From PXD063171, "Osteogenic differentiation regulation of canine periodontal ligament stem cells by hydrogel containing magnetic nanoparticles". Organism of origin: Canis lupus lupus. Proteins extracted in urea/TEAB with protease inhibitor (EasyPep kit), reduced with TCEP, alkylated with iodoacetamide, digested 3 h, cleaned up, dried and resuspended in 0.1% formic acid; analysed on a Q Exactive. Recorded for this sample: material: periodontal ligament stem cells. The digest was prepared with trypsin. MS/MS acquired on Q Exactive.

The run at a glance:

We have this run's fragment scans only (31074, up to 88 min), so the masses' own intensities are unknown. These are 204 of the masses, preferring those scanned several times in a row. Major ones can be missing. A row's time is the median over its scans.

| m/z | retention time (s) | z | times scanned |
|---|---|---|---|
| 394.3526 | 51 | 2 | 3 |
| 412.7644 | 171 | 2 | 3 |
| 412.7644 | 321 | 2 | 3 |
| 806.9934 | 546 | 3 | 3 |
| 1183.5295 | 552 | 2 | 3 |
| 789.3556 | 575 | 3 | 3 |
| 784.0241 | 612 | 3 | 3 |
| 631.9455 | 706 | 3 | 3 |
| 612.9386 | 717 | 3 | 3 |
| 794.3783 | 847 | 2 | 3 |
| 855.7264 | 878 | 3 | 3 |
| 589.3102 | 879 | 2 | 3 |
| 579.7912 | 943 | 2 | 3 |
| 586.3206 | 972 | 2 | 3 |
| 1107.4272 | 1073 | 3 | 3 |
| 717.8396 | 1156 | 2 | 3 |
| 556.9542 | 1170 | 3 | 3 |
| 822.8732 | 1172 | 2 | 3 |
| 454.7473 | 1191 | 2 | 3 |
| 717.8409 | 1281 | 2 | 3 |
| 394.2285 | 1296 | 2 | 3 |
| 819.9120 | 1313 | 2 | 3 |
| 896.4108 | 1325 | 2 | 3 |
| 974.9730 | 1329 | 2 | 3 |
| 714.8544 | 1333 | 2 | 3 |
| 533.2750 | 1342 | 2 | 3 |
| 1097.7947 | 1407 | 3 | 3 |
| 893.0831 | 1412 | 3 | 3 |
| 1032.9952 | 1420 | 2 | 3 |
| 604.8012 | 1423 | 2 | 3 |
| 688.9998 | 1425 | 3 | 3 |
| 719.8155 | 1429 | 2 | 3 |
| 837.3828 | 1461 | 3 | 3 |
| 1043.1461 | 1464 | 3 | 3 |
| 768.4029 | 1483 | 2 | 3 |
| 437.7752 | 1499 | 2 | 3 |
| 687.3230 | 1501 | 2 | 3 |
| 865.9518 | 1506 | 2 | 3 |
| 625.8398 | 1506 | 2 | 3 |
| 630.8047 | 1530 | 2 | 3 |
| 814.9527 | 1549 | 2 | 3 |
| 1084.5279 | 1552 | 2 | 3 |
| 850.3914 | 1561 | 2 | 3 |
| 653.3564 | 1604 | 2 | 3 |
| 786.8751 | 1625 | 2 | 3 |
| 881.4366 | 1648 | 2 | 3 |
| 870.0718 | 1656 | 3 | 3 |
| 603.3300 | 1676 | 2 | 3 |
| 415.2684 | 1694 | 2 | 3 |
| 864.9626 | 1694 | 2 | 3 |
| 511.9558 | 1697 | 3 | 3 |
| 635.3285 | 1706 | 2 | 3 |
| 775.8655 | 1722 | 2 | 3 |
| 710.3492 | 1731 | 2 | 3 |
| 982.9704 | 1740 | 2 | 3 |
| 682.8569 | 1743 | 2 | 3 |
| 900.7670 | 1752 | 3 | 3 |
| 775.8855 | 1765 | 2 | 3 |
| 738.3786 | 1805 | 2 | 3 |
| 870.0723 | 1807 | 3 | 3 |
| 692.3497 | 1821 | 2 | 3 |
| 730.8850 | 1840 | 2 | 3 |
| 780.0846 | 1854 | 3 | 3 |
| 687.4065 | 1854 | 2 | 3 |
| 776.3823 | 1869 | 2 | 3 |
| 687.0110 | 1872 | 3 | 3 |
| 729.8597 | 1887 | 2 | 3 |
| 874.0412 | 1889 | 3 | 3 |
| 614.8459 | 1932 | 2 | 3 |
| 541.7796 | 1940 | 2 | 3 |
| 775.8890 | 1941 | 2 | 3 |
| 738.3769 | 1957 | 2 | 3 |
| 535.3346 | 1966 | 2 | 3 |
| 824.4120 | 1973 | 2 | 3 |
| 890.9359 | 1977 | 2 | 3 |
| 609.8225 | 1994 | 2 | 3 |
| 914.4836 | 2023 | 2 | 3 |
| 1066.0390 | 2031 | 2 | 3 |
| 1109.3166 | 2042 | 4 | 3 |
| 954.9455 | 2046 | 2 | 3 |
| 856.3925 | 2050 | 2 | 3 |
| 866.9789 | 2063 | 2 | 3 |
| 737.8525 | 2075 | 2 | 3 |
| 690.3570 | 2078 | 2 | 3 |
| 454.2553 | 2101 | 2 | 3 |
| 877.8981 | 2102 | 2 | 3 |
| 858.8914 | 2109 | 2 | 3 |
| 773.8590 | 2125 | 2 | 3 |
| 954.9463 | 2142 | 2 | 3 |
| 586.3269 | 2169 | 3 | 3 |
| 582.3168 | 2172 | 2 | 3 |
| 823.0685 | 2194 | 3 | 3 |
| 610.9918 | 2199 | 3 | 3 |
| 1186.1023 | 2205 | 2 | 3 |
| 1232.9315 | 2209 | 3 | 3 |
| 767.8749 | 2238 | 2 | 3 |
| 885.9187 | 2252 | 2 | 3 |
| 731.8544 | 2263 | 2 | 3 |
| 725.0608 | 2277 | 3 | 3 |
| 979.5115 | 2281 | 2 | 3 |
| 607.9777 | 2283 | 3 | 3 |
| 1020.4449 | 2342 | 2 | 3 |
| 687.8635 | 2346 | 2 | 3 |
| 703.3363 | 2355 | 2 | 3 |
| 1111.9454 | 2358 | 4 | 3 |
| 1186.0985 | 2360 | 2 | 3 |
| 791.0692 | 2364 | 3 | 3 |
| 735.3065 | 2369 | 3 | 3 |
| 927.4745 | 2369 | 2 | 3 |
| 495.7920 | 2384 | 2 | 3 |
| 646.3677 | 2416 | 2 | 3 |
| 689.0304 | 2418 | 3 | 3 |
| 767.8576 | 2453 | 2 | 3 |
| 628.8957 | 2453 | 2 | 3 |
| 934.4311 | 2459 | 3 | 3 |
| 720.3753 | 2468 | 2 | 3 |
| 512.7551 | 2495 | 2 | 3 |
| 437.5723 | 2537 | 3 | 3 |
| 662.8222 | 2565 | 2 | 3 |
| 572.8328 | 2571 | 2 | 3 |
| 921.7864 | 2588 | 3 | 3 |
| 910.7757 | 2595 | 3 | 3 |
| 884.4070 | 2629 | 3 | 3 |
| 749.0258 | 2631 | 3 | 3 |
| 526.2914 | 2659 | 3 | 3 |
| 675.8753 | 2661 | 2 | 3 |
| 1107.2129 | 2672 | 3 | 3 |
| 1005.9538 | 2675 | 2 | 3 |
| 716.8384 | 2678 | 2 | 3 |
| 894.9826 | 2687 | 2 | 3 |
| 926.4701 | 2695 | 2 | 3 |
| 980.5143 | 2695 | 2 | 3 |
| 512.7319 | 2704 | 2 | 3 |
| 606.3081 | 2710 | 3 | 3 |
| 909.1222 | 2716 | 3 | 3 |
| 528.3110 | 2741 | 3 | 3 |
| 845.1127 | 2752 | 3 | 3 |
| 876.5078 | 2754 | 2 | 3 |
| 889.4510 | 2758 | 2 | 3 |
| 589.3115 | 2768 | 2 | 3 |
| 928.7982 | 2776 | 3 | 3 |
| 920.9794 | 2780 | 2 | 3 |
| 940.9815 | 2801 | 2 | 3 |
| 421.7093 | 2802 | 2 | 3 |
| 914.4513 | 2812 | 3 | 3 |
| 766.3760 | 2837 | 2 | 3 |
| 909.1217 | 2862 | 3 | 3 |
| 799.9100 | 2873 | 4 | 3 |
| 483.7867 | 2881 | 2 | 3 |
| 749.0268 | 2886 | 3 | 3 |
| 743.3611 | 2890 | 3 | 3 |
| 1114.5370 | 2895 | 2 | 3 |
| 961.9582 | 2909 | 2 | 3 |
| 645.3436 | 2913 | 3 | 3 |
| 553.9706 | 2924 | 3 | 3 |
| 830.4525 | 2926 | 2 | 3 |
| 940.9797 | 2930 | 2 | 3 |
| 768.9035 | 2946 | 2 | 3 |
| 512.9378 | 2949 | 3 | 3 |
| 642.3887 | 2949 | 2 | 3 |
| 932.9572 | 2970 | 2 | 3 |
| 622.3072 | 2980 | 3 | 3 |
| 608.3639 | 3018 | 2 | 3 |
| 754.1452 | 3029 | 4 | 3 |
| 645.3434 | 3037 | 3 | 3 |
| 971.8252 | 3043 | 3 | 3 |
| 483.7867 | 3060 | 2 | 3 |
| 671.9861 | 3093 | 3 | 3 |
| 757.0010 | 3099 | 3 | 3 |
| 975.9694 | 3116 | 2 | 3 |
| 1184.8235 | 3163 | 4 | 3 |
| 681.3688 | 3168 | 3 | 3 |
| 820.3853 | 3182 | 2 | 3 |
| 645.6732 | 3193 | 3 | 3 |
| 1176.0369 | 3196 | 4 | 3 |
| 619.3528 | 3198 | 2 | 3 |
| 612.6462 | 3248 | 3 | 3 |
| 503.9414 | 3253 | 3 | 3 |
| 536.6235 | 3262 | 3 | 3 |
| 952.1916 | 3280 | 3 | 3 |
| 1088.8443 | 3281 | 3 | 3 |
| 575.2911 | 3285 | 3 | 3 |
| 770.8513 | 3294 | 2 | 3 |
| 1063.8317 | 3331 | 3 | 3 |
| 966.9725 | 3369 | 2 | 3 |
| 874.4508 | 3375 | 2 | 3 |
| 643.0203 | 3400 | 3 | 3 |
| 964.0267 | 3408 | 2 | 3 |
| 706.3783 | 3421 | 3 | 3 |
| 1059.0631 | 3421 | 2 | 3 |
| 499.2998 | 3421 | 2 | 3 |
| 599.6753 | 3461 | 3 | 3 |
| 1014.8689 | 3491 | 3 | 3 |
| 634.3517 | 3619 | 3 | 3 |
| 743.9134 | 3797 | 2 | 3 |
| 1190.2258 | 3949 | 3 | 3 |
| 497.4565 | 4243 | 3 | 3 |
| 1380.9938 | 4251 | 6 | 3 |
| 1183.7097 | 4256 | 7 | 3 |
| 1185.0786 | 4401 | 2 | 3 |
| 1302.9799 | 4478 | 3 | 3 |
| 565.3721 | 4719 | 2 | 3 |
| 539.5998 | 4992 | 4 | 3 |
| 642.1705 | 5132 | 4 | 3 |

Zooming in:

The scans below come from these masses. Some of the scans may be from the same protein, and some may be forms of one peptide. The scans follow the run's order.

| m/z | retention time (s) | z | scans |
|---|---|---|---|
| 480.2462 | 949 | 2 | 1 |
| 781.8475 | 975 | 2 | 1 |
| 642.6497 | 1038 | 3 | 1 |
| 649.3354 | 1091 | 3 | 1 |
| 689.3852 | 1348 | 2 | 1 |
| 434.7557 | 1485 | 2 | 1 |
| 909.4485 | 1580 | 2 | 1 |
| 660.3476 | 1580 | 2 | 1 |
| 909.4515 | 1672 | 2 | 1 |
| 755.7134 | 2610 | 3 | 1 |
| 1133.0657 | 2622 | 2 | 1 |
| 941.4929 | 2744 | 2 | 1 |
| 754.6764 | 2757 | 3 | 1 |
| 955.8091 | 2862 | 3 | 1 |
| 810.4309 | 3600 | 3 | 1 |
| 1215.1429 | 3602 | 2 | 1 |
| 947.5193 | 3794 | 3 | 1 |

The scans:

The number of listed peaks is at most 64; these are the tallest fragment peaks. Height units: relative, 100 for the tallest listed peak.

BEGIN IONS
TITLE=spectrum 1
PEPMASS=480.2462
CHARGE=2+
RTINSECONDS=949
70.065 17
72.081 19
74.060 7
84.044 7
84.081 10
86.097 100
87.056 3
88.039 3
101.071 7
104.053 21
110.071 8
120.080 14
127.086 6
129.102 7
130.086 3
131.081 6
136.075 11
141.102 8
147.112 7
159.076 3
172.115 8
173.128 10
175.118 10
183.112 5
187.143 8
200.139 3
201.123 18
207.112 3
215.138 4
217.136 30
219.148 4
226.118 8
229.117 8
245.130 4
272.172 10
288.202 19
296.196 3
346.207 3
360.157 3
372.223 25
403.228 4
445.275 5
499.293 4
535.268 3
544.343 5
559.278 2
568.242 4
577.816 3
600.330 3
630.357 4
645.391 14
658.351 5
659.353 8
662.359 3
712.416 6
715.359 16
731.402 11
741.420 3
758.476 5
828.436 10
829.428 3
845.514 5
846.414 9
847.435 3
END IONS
Possible identities:
1) MLDLDPQK, probability 0.99
From: Acetyl-CoA acetyltransferase, mitochondrial (ACAT1, A0A8C0YWR8)
Fragment annotation:
| m/z | ion |
|---|---|
| 86.097 | immonium L/I |
| 217.136 | a2 |
| 372.223 | y3 |
| 104.053 | immonium M |
| 201.123 | LD-28 internal |
| 70.065 | immonium P |
| 715.359 | y6 |
| 828.436 | y7 |
| 84.081 | immonium K-17 |
| 229.117 | LD internal |
| 226.118 | PQ internal |
| 129.102 | y1-18 |
| 147.112 | y1 |
| 101.071 | immonium Q |
| 84.044 | immonium Q-17 |
| 245.130 | b2 |
| 600.330 | y5 |
| 130.086 | y1-17 |
| 360.157 | b3 |
| 88.039 | immonium D |

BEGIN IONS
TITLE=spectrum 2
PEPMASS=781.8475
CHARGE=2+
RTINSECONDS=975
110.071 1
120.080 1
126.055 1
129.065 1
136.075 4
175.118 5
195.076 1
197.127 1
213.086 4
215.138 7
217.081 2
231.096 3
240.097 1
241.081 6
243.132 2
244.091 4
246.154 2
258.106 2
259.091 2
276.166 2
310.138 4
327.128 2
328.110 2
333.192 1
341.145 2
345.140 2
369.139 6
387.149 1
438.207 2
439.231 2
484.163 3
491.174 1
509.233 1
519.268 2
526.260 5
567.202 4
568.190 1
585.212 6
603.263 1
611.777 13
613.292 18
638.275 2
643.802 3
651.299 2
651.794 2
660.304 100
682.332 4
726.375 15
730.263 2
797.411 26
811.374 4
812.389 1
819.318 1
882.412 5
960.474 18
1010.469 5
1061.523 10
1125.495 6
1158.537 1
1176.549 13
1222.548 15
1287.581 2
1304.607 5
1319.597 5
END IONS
Possible identities:
1) EEQDTYALSSYTR, probability 0.90
From: Acetyl-CoA acetyltransferase, mitochondrial (ACAT1, A0A8C0YWR8)
Fragment annotation:
| m/z | ion |
|---|---|
| 797.411 | y7 |
| 960.474 | y8 |
| 613.292 | y5 |
| 726.375 | y6 |
| 1176.549 | y10 |
| 1061.523 | y9 |
| 369.139 | b3-18 |
| 241.081 | b2-18 |
| 585.212 | b5-18 |
| 526.260 | y4 |
| 175.118 | y1 |
| 1304.607 | y11 |
| 244.091 | QD internal |
| 136.075 | immonium Y |
| 231.096 | a2 |
| 643.802 | y11-18^2+ |
| 484.163 | b4-18 |
| 259.091 | b2 |
| 327.128 | QDT-18 internal |
| 258.106 | EQ internal |
| 217.081 | DT internal |
| 345.140 | QDT internal |
| 439.231 | y3 |
| 276.166 | y2 |
| 1287.581 | y11-17 |
| 387.149 | b3 |
| 1158.537 | y10-18 |
| 509.233 | y4-17 |
| 240.097 | EQ-18 internal |
| 819.318 | b7-18 |
Probably co-isolated: ELPPDQAEYC[Carbamidomethyl]IAR [z=2] - b2 243.132, y2 246.154, y4 519.268, y5 682.332, y6 811.374, y7 882.412, y8 1010.469, y9 1125.495, y10 1222.548, y11 1319.597

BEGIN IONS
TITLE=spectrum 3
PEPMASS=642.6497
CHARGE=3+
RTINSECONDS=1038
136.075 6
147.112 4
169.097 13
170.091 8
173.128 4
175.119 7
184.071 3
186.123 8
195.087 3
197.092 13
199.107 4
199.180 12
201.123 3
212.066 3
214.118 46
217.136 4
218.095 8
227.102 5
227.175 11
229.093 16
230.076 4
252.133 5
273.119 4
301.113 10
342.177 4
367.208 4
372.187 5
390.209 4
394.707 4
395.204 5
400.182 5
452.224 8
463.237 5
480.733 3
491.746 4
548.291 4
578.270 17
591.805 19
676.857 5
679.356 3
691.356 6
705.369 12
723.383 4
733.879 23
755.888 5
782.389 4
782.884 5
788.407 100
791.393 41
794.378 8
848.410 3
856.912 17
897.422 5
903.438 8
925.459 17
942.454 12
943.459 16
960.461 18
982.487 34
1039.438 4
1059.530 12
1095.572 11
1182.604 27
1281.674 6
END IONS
Possible identities:
1) VNMN[Deamidated]GGAVSLGHPIGMSGAR, probability 0.99
From: Acetyl-CoA acetyltransferase, mitochondrial (ACAT1, A0A8C0YWR8)
Fragment annotation:
| m/z | ion |
|---|---|
| 788.407 | y8 |
| 214.118 | b2 |
| 791.393 | y17^2+ |
| 982.487 | y10 |
| 1182.604 | y12 |
| 733.879 | y16^2+ |
| 591.805 | y12^2+ |
| 925.459 | y9 |
| 578.270 | y6 |
| 856.912 | y18^2+ |
| 197.092 | b2-17 |
| 705.369 | y15^2+ |
| 1095.572 | y11 |
| 301.113 | N[Deamidated]GGA internal |
| 186.123 | a2 |
| 175.119 | y1 |
| 691.356 | y7 |
| 1281.674 | y13 |
| 782.884 | y17-17^2+ |
| 463.237 | y9^2+ |
| 395.204 | SLGH internal |
| 676.857 | y14^2+ |
| 548.291 | y11^2+ |
| 173.128 | SL-28 internal |
| 230.076 | N[Deamidated]GG internal |
| 390.209 | y4 |
| 782.389 | y17-18^2+ |
| 394.707 | y8^2+ |
| 491.746 | y10^2+ |
| 195.087 | GH internal |
| 201.123 | SL internal |

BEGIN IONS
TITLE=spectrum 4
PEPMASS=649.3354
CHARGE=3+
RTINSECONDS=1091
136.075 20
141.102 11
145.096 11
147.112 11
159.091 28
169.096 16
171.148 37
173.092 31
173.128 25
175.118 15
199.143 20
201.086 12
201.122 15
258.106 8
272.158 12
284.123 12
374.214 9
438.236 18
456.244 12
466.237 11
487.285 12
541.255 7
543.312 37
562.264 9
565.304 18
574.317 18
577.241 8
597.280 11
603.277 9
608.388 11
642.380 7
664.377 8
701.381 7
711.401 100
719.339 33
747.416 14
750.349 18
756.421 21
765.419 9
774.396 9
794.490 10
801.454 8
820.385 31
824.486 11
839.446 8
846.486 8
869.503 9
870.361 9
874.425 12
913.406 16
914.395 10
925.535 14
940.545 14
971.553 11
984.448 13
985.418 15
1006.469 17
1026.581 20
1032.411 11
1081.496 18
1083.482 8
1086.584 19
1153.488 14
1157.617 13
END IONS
Possible identities:
1) VVAEGFDAAN[Deamidated]GINISPDKK, probability 0.98
From: Serum paraoxonase/arylesterase 2 (PON2, P54832)
Fragment annotation:
| m/z | ion |
|---|---|
| 171.148 | a2 |
| 199.143 | b2 |
| 1086.584 | y10 |
| 438.236 | b5-18 |
| 574.317 | y5 |
| 1157.617 | y11 |
| 874.425 | y17^2+ |
| 456.244 | b5 |
| 487.285 | y4 |
| 971.553 | y9 |
| 147.112 | y1 |
| 774.396 | y15^2+ |
| 801.454 | y7 |

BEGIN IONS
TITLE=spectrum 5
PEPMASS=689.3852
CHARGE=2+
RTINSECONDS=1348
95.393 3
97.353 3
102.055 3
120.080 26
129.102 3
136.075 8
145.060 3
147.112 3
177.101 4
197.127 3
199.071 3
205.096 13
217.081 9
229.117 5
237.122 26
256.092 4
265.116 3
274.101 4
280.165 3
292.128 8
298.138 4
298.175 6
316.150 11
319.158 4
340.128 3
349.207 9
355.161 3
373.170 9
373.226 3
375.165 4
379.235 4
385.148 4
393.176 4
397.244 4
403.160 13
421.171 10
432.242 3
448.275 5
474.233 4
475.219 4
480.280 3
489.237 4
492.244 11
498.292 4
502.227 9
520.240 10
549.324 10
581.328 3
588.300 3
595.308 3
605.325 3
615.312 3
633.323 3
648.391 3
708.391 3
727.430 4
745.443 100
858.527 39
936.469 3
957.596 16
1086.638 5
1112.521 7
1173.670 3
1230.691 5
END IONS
Possible identities:
1) FGSEVIPVTVTTK, probability 0.99
From: Acetyl-CoA acetyltransferase, mitochondrial (ACAT1, A0A8C0YWR8)
Fragment annotation:
| m/z | ion |
|---|---|
| 745.443 | y7 |
| 858.527 | y8 |
| 120.080 | immonium F |
| 957.596 | y9 |
| 403.160 | b4-18 |
| 205.096 | b2 |
| 492.244 | a5 |
| 316.150 | SEV internal |
| 421.171 | b4 |
| 520.240 | b5 |
| 549.324 | y5 |
| 373.170 | GSEV internal |
| 502.227 | b5-18 |
| 217.081 | SE internal |
| 349.207 | y3 |
| 292.128 | b3 |
| 298.175 | PVT internal |
| 1230.691 | y12 |
| 448.275 | y4 |
| 1086.638 | y10 |
| 229.117 | EV internal |
| 298.138 | SEV-18 internal |
| 727.430 | y7-18 |
| 397.244 | PVTV internal |
| 177.101 | a2 |
| 498.292 | PVTVT internal |
| 274.101 | GSE internal |
| 256.092 | GSE-18 internal |
| 393.176 | a4 |
| 102.055 | immonium E |
| 145.060 | GS internal |
| 373.226 | y7^2+ |
| 605.325 | a6 |
| 199.071 | SE-18 internal |
| 147.112 | y1 |
| 197.127 | PV internal |
| 648.391 | y6 |
| 615.312 | b6-18 |
| 1173.670 | y11 |
| 280.165 | PVT-18 internal |
| 129.102 | y1-18 |
| 633.323 | b6 |
Probably co-isolated: TYGESMLYLDGK [z=2] - b2 265.116, y3 319.158, y4 432.242, y5 595.308, y6 708.391, y10 1112.521

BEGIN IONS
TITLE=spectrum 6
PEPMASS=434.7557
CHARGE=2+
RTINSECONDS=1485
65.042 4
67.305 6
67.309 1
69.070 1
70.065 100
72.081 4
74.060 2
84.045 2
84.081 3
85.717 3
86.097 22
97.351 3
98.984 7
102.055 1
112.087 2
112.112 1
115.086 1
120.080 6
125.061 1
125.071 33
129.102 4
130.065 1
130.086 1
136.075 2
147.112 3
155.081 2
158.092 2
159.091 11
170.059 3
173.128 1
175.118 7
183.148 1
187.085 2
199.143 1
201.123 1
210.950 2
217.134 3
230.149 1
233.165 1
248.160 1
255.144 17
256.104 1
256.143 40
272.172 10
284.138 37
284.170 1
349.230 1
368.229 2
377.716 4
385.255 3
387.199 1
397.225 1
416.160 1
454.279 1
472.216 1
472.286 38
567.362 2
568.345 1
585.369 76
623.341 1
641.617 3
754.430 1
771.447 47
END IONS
Possible identities:
1) PWISLPR, probability 0.90
Fragment annotation:
| m/z | ion |
|---|---|
| 70.065 | immonium P |
| 585.369 | y5 |
| 771.447 | y6 |
| 256.143 | a2 |
| 472.286 | y4 |
| 284.138 | b2 |
| 86.097 | immonium L/I |
| 255.144 | y2-17 |
| 159.091 | immonium W |
| 272.172 | y2 |
| 175.118 | y1 |
| 377.716 | y6-17^2+ |
| 385.255 | y3 |
| 567.362 | y5-18 |
| 112.087 | immonium R-17 |
| 158.092 | y1-17 |
| 368.229 | y3-17 |
| 173.128 | IS-28 internal |
| 568.345 | y5-17 |
| 201.123 | IS internal |
| 387.199 | WIS internal |
| 397.225 | b3 |
| 454.279 | y4-18 |

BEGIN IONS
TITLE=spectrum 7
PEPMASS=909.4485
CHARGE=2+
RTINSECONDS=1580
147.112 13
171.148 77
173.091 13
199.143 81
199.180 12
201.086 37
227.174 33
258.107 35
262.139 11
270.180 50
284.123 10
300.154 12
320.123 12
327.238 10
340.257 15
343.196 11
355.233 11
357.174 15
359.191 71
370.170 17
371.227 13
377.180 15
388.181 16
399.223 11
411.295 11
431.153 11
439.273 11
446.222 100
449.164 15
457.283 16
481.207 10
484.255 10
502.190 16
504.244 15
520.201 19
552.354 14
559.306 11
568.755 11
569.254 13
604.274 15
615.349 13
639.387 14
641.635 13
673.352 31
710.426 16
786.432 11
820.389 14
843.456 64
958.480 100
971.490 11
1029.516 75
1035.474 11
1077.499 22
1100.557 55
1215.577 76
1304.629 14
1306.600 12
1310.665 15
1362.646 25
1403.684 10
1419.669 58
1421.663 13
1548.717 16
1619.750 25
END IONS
Against scan 4, this peptide measures about 128.10 Da lighter. Recurring here: scan 4's b2 and y1. Shifted by that mass: scan 4's y4 to 359.191 (y3 here), y5 to 446.222 (y4 here), y7 to 673.352 (y6 here), y9 to 843.456 (y8 here), y10 to 958.480 (y9 here).
Possible identities:
1) VVAEGFDAAN[Deamidated]GINISPDK, probability 0.99
From: Serum paraoxonase/arylesterase 2 (PON2, P54832)
Fragment annotation:
| m/z | ion |
|---|---|
| 958.480 | y9 |
| 446.222 | y4 |
| 199.143 | b2 |
| 171.148 | a2 |
| 1215.577 | y12 |
| 1029.516 | y10 |
| 359.191 | y3 |
| 843.456 | y8 |
| 1419.669 | y14 |
| 1100.557 | y11 |
| 270.180 | b3 |
| 201.086 | AE internal |
| 258.107 | AEG internal |
| 673.352 | y6 |
| 1619.750 | y16 |
| 1362.646 | y13 |
| 1548.717 | y15 |
| 449.164 | EGFD internal |
| 357.174 | VAEG internal |
| 147.112 | y1 |
| 173.091 | AE-28 internal |
| 371.227 | a4 |
| 300.154 | VAE internal |
| 320.123 | GFD internal |
| 399.223 | b4 |
| 786.432 | y7 |
| 262.139 | y2 |
| 559.306 | y5 |

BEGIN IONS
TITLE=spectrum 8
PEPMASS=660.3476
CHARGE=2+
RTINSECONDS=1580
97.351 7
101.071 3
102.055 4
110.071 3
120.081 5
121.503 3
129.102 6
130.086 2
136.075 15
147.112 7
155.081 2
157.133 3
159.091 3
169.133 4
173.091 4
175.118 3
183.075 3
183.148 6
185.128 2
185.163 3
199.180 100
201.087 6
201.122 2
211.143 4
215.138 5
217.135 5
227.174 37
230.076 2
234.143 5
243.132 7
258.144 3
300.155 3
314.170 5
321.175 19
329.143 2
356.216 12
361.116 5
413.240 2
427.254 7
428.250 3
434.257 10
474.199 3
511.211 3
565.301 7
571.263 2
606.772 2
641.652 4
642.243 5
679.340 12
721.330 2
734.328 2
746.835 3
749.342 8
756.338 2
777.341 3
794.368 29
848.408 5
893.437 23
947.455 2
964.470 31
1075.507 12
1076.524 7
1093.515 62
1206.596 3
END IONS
Possible identities:
1) LIEAVDNMLSSK, probability 0.99
From: EH domain containing 4 (EHD4, A0A8C0SCG2)
Fragment annotation:
| m/z | ion |
|---|---|
| 199.180 | a2 |
| 1093.515 | y10 |
| 227.174 | b2 |
| 964.470 | y9 |
| 794.368 | y7 |
| 893.437 | y8 |
| 321.175 | y3 |
| 356.216 | b3 |
| 679.340 | y6 |
| 1075.507 | y10-18 |
| 434.257 | y4 |
| 243.132 | IE internal |
| 427.254 | b4 |
| 147.112 | y1 |
| 565.301 | y5 |
| 129.102 | y1-18 |
| 201.087 | EA internal |
| 215.138 | IE-28 internal |
| 234.143 | y2 |
| 361.116 | DNM internal |
| 314.170 | IEA internal |
| 102.055 | immonium E |
| 173.091 | EA-28 internal |
| 1206.596 | y11 |
| 300.155 | EAV internal |
| 474.199 | DNML internal |
| 183.075 | EA-18 internal |
| 777.341 | y7-17 |
| 413.240 | IEAV internal |
| 201.122 | LS internal |
| 230.076 | DN internal |
| 329.143 | VDN internal |
| 130.086 | y1-17 |

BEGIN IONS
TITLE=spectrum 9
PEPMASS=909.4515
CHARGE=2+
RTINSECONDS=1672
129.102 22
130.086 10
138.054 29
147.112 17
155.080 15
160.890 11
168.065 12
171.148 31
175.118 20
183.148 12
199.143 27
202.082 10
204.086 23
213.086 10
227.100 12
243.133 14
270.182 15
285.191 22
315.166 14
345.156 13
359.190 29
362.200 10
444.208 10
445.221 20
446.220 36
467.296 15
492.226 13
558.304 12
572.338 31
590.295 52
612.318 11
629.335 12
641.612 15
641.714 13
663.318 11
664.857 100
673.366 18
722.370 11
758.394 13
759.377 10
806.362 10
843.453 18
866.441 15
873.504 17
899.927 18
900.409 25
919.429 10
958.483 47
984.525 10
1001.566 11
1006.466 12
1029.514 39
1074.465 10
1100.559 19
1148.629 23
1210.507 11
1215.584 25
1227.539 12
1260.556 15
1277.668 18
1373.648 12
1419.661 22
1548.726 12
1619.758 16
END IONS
The same precursor as scan 7, but 2 min later. Recurring here: that scan's y8, y9, y10, y11, y12, y14, y15 and y16.
Possible identities:
1) VVAEGFDAAN[Deamidated]GINISPDK, probability 0.98
From: Serum paraoxonase/arylesterase 2 (PON2, P54832)
Fragment annotation:
| m/z | ion |
|---|---|
| 958.483 | y9 |
| 1029.514 | y10 |
| 446.220 | y4 |
| 171.148 | a2 |
| 359.190 | y3 |
| 199.143 | b2 |
| 1215.584 | y12 |
| 129.102 | y1-18 |
| 1419.661 | y14 |
| 1100.559 | y11 |
| 843.453 | y8 |
| 147.112 | y1 |
| 1619.758 | y16 |
| 270.182 | b3 |
| 315.166 | NIS internal |
| 1548.726 | y15 |
| 130.086 | y1-17 |

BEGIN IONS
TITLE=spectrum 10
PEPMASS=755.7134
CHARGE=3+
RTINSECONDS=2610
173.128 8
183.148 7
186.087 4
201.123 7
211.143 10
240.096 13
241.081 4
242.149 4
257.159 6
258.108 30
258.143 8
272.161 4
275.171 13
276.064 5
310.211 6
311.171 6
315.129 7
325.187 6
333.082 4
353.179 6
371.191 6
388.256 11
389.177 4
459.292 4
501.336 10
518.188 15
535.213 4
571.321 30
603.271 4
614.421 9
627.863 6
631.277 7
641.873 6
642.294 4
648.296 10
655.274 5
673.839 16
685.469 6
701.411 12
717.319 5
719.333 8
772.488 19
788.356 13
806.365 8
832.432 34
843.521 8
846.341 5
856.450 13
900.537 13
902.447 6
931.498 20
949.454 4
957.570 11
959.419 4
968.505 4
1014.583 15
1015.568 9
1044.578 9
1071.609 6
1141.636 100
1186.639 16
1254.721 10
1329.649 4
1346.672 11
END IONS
Possible identities:
1) QGEYGLASIC[Carbamidomethyl]N[Deamidated]GGGGASALLIQK, probability 0.90
From: Acetyl-CoA acetyltransferase, mitochondrial (ACAT1, A0A8C0YWR8)
Fragment annotation:
| m/z | ion |
|---|---|
| 772.488 | y7 |
| 673.839 | y14^2+ |
| 1186.639 | y13 |
| 518.188 | b5-17 |
| 1014.583 | y11 |
| 788.356 | b8-18 |
| 900.537 | y9 |
| 275.171 | y2 |
| 1346.672 | y14 |
| 388.256 | y3 |
| 957.570 | y10 |
| 648.296 | b6 |
| 501.336 | y4 |
| 614.421 | y5 |
| 843.521 | y8 |
| 719.333 | b7 |
| 258.143 | y2-17 |
| 806.365 | b8 |
| 315.129 | b3 |
| 631.277 | b6-17 |
| 257.159 | y2-18 |
| 1071.609 | y12 |
| 272.161 | LAS internal |
| 242.149 | GLA internal |
| 1329.649 | y14-17 |
| 186.087 | b2 |
| 535.213 | b5 |

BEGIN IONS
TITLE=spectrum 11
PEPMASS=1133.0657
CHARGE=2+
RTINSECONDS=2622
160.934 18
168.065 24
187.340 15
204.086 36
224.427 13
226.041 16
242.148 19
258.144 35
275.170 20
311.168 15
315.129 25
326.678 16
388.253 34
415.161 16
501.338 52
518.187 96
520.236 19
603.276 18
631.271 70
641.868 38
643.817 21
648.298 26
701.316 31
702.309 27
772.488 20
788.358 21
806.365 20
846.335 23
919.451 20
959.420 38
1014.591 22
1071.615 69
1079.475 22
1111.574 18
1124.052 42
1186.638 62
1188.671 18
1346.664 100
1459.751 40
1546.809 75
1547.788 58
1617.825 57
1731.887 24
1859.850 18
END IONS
The same neutral mass as scan 10, at another charge and at about the same time. Recurring here: scan 10's y2, y3, y4, y7, y11, y12, y13 and y14.
Possible identities:
1) QGEYGLASIC[Carbamidomethyl]N[Deamidated]GGGGASALLIQK, probability 0.99
From: Acetyl-CoA acetyltransferase, mitochondrial (ACAT1, A0A8C0YWR8)
Fragment annotation:
| m/z | ion |
|---|---|
| 1346.664 | y14 |
| 518.187 | b5-17 |
| 631.271 | b6-17 |
| 1071.615 | y12 |
| 1186.638 | y13 |
| 1617.825 | y17 |
| 501.338 | y4 |
| 1124.052 | p-18^2+ |
| 1459.751 | y15 |
| 258.144 | y2-17 |
| 388.253 | y3 |
| 701.316 | b7-18 |
| 702.309 | b7-17 |
| 648.298 | b6 |
| 315.129 | b3 |
| 1014.591 | y11 |
| 1079.475 | b10 |
| 788.358 | b8-18 |
| 275.170 | y2 |
| 806.365 | b8 |
| 772.488 | y7 |
| 919.451 | b9 |
| 242.148 | IQ internal |
| 1859.850 | b20-18 |

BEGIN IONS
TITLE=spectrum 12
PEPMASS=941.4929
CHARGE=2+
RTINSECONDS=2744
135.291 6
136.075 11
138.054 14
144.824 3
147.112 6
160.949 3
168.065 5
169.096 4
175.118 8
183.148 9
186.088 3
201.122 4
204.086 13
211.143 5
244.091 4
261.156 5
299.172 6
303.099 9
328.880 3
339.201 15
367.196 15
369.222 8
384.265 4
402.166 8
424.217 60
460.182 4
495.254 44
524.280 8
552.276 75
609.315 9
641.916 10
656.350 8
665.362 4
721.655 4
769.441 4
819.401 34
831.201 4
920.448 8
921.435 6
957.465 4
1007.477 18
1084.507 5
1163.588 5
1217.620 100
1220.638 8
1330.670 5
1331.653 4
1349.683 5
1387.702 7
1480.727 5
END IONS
Possible identities:
1) [Gln->pyro-Glu]-QAALGAGLPISTPC[Carbamidomethyl]TTVNK, probability 0.99
From: Acetyl-CoA acetyltransferase, mitochondrial (ACAT1, A0A8C0YWR8)
Fragment annotation:
| m/z | ion |
|---|---|
| 1217.620 | y11 |
| 552.276 | b7 |
| 424.217 | b5 |
| 495.254 | b6 |
| 819.401 | y7 |
| 1007.477 | y9 |
| 339.201 | a4 |
| 367.196 | b4 |
| 183.148 | LP-28 internal |
| 609.315 | y11^2+ |
| 524.280 | a7 |
| 920.448 | y8 |
| 1387.702 | y13 |
| 299.172 | LGAG internal |
| 147.112 | y1 |
| 261.156 | y2 |
| 211.143 | LP internal |
| 665.362 | b8 |
| 201.122 | IS internal |
| 460.182 | TPC[Carbamidomethyl]T internal |
| 186.088 | GAG internal |

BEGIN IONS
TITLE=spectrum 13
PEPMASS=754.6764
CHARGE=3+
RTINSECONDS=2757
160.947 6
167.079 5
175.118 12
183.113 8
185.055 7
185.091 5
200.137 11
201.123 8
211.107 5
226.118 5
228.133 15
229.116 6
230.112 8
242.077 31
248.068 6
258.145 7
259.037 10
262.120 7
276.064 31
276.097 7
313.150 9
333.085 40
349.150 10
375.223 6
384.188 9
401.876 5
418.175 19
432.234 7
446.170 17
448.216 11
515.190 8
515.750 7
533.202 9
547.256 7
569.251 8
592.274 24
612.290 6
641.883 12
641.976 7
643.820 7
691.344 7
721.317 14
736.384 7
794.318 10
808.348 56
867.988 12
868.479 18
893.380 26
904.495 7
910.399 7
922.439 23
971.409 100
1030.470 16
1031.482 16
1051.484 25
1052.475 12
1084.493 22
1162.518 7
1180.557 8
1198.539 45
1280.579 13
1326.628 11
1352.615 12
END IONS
Possible identities: unassigned

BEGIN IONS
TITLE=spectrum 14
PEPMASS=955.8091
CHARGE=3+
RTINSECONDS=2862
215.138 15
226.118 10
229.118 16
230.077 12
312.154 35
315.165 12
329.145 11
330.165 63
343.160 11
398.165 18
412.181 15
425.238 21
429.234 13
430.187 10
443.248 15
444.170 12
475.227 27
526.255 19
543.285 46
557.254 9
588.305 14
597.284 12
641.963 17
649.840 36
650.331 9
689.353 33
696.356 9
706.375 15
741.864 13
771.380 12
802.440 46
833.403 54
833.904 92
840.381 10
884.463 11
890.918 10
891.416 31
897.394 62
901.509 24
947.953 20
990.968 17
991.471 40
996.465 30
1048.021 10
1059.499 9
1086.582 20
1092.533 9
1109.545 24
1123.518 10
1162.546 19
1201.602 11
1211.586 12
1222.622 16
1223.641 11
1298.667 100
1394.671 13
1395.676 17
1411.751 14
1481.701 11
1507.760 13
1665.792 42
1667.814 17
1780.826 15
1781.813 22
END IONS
Possible identities:
1) LDTLVDNLSIDPSSGDILVGC[Carbamidomethyl]HPNGQK selected as M+1, probability 0.99
From: Serum paraoxonase/arylesterase 2 (PON2, P54832)
Fragment annotation:
| m/z | ion |
|---|---|
| 833.904 | y16^2+ iso1 |
| 330.165 | b3 |
| 897.394 | y8 |
| 833.403 | y16^2+ |
| 543.285 | y5 |
| 1665.792 | y16 |
| 991.471 | y19^2+ iso1 |
| 312.154 | b3-18 |
| 891.416 | y17^2+ iso1 |
| 996.465 | y9 |
| 1109.545 | y10 |
| 425.238 | b4-18 |
| 526.255 | y5-17 |
| 990.968 | y19^2+ |
| 1395.676 | y13 iso1 |
| 229.118 | b2 |
| 1222.622 | y11 |
| 1780.826 | y17 |
| 215.138 | TL internal |
| 443.248 | b4 |
| 412.181 | y7-17^2+ |
| 1394.671 | y13 |
| 429.234 | DTLV internal |
| 1211.586 | y23^2+ |
| 444.170 | PSSGD internal |
| 315.165 | y3-17 |
| 771.380 | b7 |
| 230.077 | DN internal |
| 884.463 | b8 |
| 329.145 | VDN internal |
| 1481.701 | y14 |
| 343.160 | DNL internal |
| 840.381 | y7 |
| 890.918 | y17^2+ |
| 430.187 | DNLS internal |
| 1092.533 | y10-17 |
| 557.254 | PSSGDI internal |

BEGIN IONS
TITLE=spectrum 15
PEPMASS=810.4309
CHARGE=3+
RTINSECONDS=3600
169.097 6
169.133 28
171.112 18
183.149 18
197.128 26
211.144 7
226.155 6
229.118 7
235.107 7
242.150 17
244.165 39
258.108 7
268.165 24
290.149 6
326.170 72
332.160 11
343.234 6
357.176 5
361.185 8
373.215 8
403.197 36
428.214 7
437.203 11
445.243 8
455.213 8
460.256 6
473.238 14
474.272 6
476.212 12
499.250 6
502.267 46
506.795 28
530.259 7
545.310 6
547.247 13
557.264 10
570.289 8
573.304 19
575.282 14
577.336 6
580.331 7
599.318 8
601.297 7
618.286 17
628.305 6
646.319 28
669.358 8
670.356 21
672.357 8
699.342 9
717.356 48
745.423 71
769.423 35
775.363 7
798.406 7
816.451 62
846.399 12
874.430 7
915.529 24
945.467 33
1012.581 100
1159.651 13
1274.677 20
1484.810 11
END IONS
Possible identities:
1) VAAFADAAVEPIDFPVAPAYAVPK, probability 0.99
From: Acetyl-CoA acetyltransferase, mitochondrial (ACAT1, A0A8C0YWR8)
Fragment annotation:
| m/z | ion |
|---|---|
| 1012.581 | y10 |
| 326.170 | VEP internal |
| 745.423 | y7 |
| 717.356 | b8 |
| 502.267 | PAYAV internal |
| 244.165 | y2 |
| 403.197 | APAY internal |
| 945.467 | b10 |
| 506.795 | y10^2+ |
| 646.319 | b7 |
| 169.133 | PV-28 internal |
| 197.128 | PV internal |
| 915.529 | y9 |
| 268.165 | PVA internal |
| 1274.677 | y12 |
| 183.149 | PI-28 internal |
| 171.112 | b2 |
| 242.150 | b3 |
| 575.282 | b6 |
| 473.238 | PIDF internal |
| 1159.651 | y11 |
| 1484.810 | y14 |
| 332.160 | PAY internal |
| 699.342 | b8-18 |
| 599.318 | PVAPAY internal |
| 570.289 | PIDFP internal |
| 373.215 | y7^2+ |
| 455.213 | EPID internal |
| 361.185 | AAFA internal |
| 669.358 | PIDFPV internal |
| 211.144 | PI internal |
| 798.406 | b9-18 |
| 235.107 | AY internal |
| 580.331 | y11^2+ |
| 229.118 | VE internal |
| 258.108 | ADA internal |
| 628.305 | b7-18 |
| 290.149 | AAF internal |
| 169.097 | AP internal |
| 460.256 | b5 |
| 577.336 | y5 |
| 226.155 | y2-18 |
| 343.234 | y3 |
| 357.176 | DAAV internal |

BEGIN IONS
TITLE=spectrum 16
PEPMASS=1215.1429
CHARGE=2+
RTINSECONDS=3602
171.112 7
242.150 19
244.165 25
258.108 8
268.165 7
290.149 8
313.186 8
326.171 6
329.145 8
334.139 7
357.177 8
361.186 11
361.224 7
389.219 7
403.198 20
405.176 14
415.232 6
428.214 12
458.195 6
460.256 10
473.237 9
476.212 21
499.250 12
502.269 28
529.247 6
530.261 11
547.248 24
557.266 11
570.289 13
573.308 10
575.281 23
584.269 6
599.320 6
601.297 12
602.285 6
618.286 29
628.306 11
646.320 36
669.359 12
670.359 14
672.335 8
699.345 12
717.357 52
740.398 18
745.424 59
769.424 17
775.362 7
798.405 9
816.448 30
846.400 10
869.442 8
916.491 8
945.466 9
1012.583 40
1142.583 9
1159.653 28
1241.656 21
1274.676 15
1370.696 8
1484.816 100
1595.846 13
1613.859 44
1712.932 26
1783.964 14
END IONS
The same neutral mass as scan 15, in a different charge state and at about the same time. The peaks in common include scan 15's b8, b10, y2, y7, y10, y11, y12 and y14.
Possible identities:
1) VAAFADAAVEPIDFPVAPAYAVPK, probability 0.99
From: Acetyl-CoA acetyltransferase, mitochondrial (ACAT1, A0A8C0YWR8)
Fragment annotation:
| m/z | ion |
|---|---|
| 1484.816 | y14 |
| 745.424 | y7 |
| 717.357 | b8 |
| 1613.859 | y15 |
| 1012.583 | y10 |
| 646.320 | b7 |
| 502.269 | PAYAV internal |
| 1159.653 | y11 |
| 1712.932 | y16 |
| 244.165 | y2 |
| 575.281 | b6 |
| 403.198 | APAY internal |
| 242.150 | b3 |
| 1274.676 | y12 |
| 1783.964 | y17 |
| 405.176 | AFAD internal |
| 570.289 | PIDFP internal |
| 1595.846 | y15-18 |
| 669.359 | PIDFPV internal |
| 699.345 | b8-18 |
| 557.266 | b6-18 |
| 628.306 | b7-18 |
| 361.186 | AAFA internal |
| 460.256 | b5 |
| 945.466 | b10 |
| 473.237 | PIDF internal |
| 290.149 | AAF internal |
| 258.108 | ADA internal |
| 329.145 | ADAA internal |
| 357.177 | DAAV internal |
| 171.112 | b2 |
| 268.165 | PVA internal |
| 334.139 | FAD internal |
| 389.219 | b4 |
| 361.224 | a4 |
| 326.171 | VEP internal |
| 599.320 | PVAPAY internal |
| 415.232 | FPVA internal |

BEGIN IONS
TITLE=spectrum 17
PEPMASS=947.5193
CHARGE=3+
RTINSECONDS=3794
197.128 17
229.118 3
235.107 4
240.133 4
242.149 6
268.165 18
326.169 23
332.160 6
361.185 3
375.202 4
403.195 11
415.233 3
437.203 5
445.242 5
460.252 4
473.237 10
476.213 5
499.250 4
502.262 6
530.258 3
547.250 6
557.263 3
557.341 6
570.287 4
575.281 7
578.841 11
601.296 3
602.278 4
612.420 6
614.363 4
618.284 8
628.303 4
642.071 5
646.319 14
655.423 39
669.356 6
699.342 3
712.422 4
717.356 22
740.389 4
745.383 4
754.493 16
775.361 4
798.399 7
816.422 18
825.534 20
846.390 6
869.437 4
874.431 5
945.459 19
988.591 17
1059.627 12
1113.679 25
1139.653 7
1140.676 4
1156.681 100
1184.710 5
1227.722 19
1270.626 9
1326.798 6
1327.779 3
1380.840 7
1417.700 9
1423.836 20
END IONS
Compared with scan 16, the neutral mass is about 411.26 Da heavier. Shared peaks include that scan's b3, b5, b6, b7, b8 and b10. Moved by the same mass: scan 16's y2 to 655.423 (y5 here), y7 to 1156.681 (y10 here), y10 to 1423.836 (y13 here).
Possible identities:
1) VAAFADAAVEPIDFPVAPAYAVPK[Carbamyl]VLR, probability 0.90
From: Acetyl-CoA acetyltransferase, mitochondrial (ACAT1, A0A8C0YWR8)
Fragment annotation:
| m/z | ion |
|---|---|
| 1156.681 | y10 |
| 655.423 | y5 |
| 326.169 | VEP internal |
| 717.356 | b8 |
| 1423.836 | y13 |
| 825.534 | y7 |
| 1227.722 | y11 |
| 945.459 | b10 |
| 816.422 | b9 |
| 268.165 | PVA internal |
| 988.591 | y8 |
| 197.128 | PV internal |
| 754.493 | y6 |
| 646.319 | b7 |
| 1059.627 | y9 |
| 403.195 | APAY internal |
| 578.841 | y10^2+ |
| 473.237 | PIDF internal |
| 1270.626 | b13 |
| 1417.700 | b14 |
| 575.281 | b6 |
| 1139.653 | y10-17 |
| 242.149 | b3 |
| 502.262 | PAYAV internal |
| 669.356 | PIDFPV internal |
| 1326.798 | y12 |
| 332.160 | PAY internal |
| 460.252 | b5 |
| 712.422 | y13^2+ |
| 614.363 | y11^2+ |
| 235.107 | AY internal |
| 570.287 | PIDFP internal |
| 628.303 | b7-18 |
| 240.133 | APA internal |
| 699.342 | b8-18 |
| 361.185 | AAFA internal |
| 229.118 | VE internal |
| 415.233 | FPVA internal |

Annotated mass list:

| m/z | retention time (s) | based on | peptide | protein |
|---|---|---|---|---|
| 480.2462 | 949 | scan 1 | MLDLDPQK | ACAT1 |
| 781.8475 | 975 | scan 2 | EEQDTYALSSYTR | ACAT1 |
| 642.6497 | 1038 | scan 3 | VNMN[Deamidated]GGAVSLGHPIGMSGAR | ACAT1 |
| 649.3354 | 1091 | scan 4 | VVAEGFDAAN[Deamidated]GINISPDKK | PON2 |
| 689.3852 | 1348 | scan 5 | FGSEVIPVTVTTK | ACAT1 |
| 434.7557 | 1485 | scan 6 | PWISLPR | - |
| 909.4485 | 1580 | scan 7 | VVAEGFDAAN[Deamidated]GINISPDK | PON2 |
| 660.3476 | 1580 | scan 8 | LIEAVDNMLSSK | EHD4 |
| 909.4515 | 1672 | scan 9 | VVAEGFDAAN[Deamidated]GINISPDK | PON2 |
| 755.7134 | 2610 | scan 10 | QGEYGLASIC[Carbamidomethyl]N[Deamidated]GGGGASALLIQK | ACAT1 |
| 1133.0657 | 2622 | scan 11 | QGEYGLASIC[Carbamidomethyl]N[Deamidated]GGGGASALLIQK | ACAT1 |
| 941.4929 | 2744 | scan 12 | [Gln->pyro-Glu]-QAALGAGLPISTPC[Carbamidomethyl]TTVNK | ACAT1 |
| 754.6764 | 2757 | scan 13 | not assigned | - |
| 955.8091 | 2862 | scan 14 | LDTLVDNLSIDPSSGDILVGC[Carbamidomethyl]HPNGQK selected as M+1 | PON2 |
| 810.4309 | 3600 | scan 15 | VAAFADAAVEPIDFPVAPAYAVPK | ACAT1 |
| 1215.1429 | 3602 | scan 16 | VAAFADAAVEPIDFPVAPAYAVPK | ACAT1 |
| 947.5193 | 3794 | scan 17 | VAAFADAAVEPIDFPVAPAYAVPK[Carbamyl]VLR | ACAT1 |

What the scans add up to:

- Scans 1, 2, 3, 5, 10, 11, 12, 15, 16 and 17: 8 peptides of Acetyl-CoA acetyltransferase, mitochondrial (ACAT1, A0A8C0YWR8). These scans cover residues 112-130, 215-227, 237-249, 318-344, 372-399 and 410-432 of its 433 residues.
- Scans 4, 7, 9 and 14: 3 peptides of Serum paraoxonase/arylesterase 2 (PON2, P54832). These scans cover residues 214-232 and 263-289 of its 354 residues.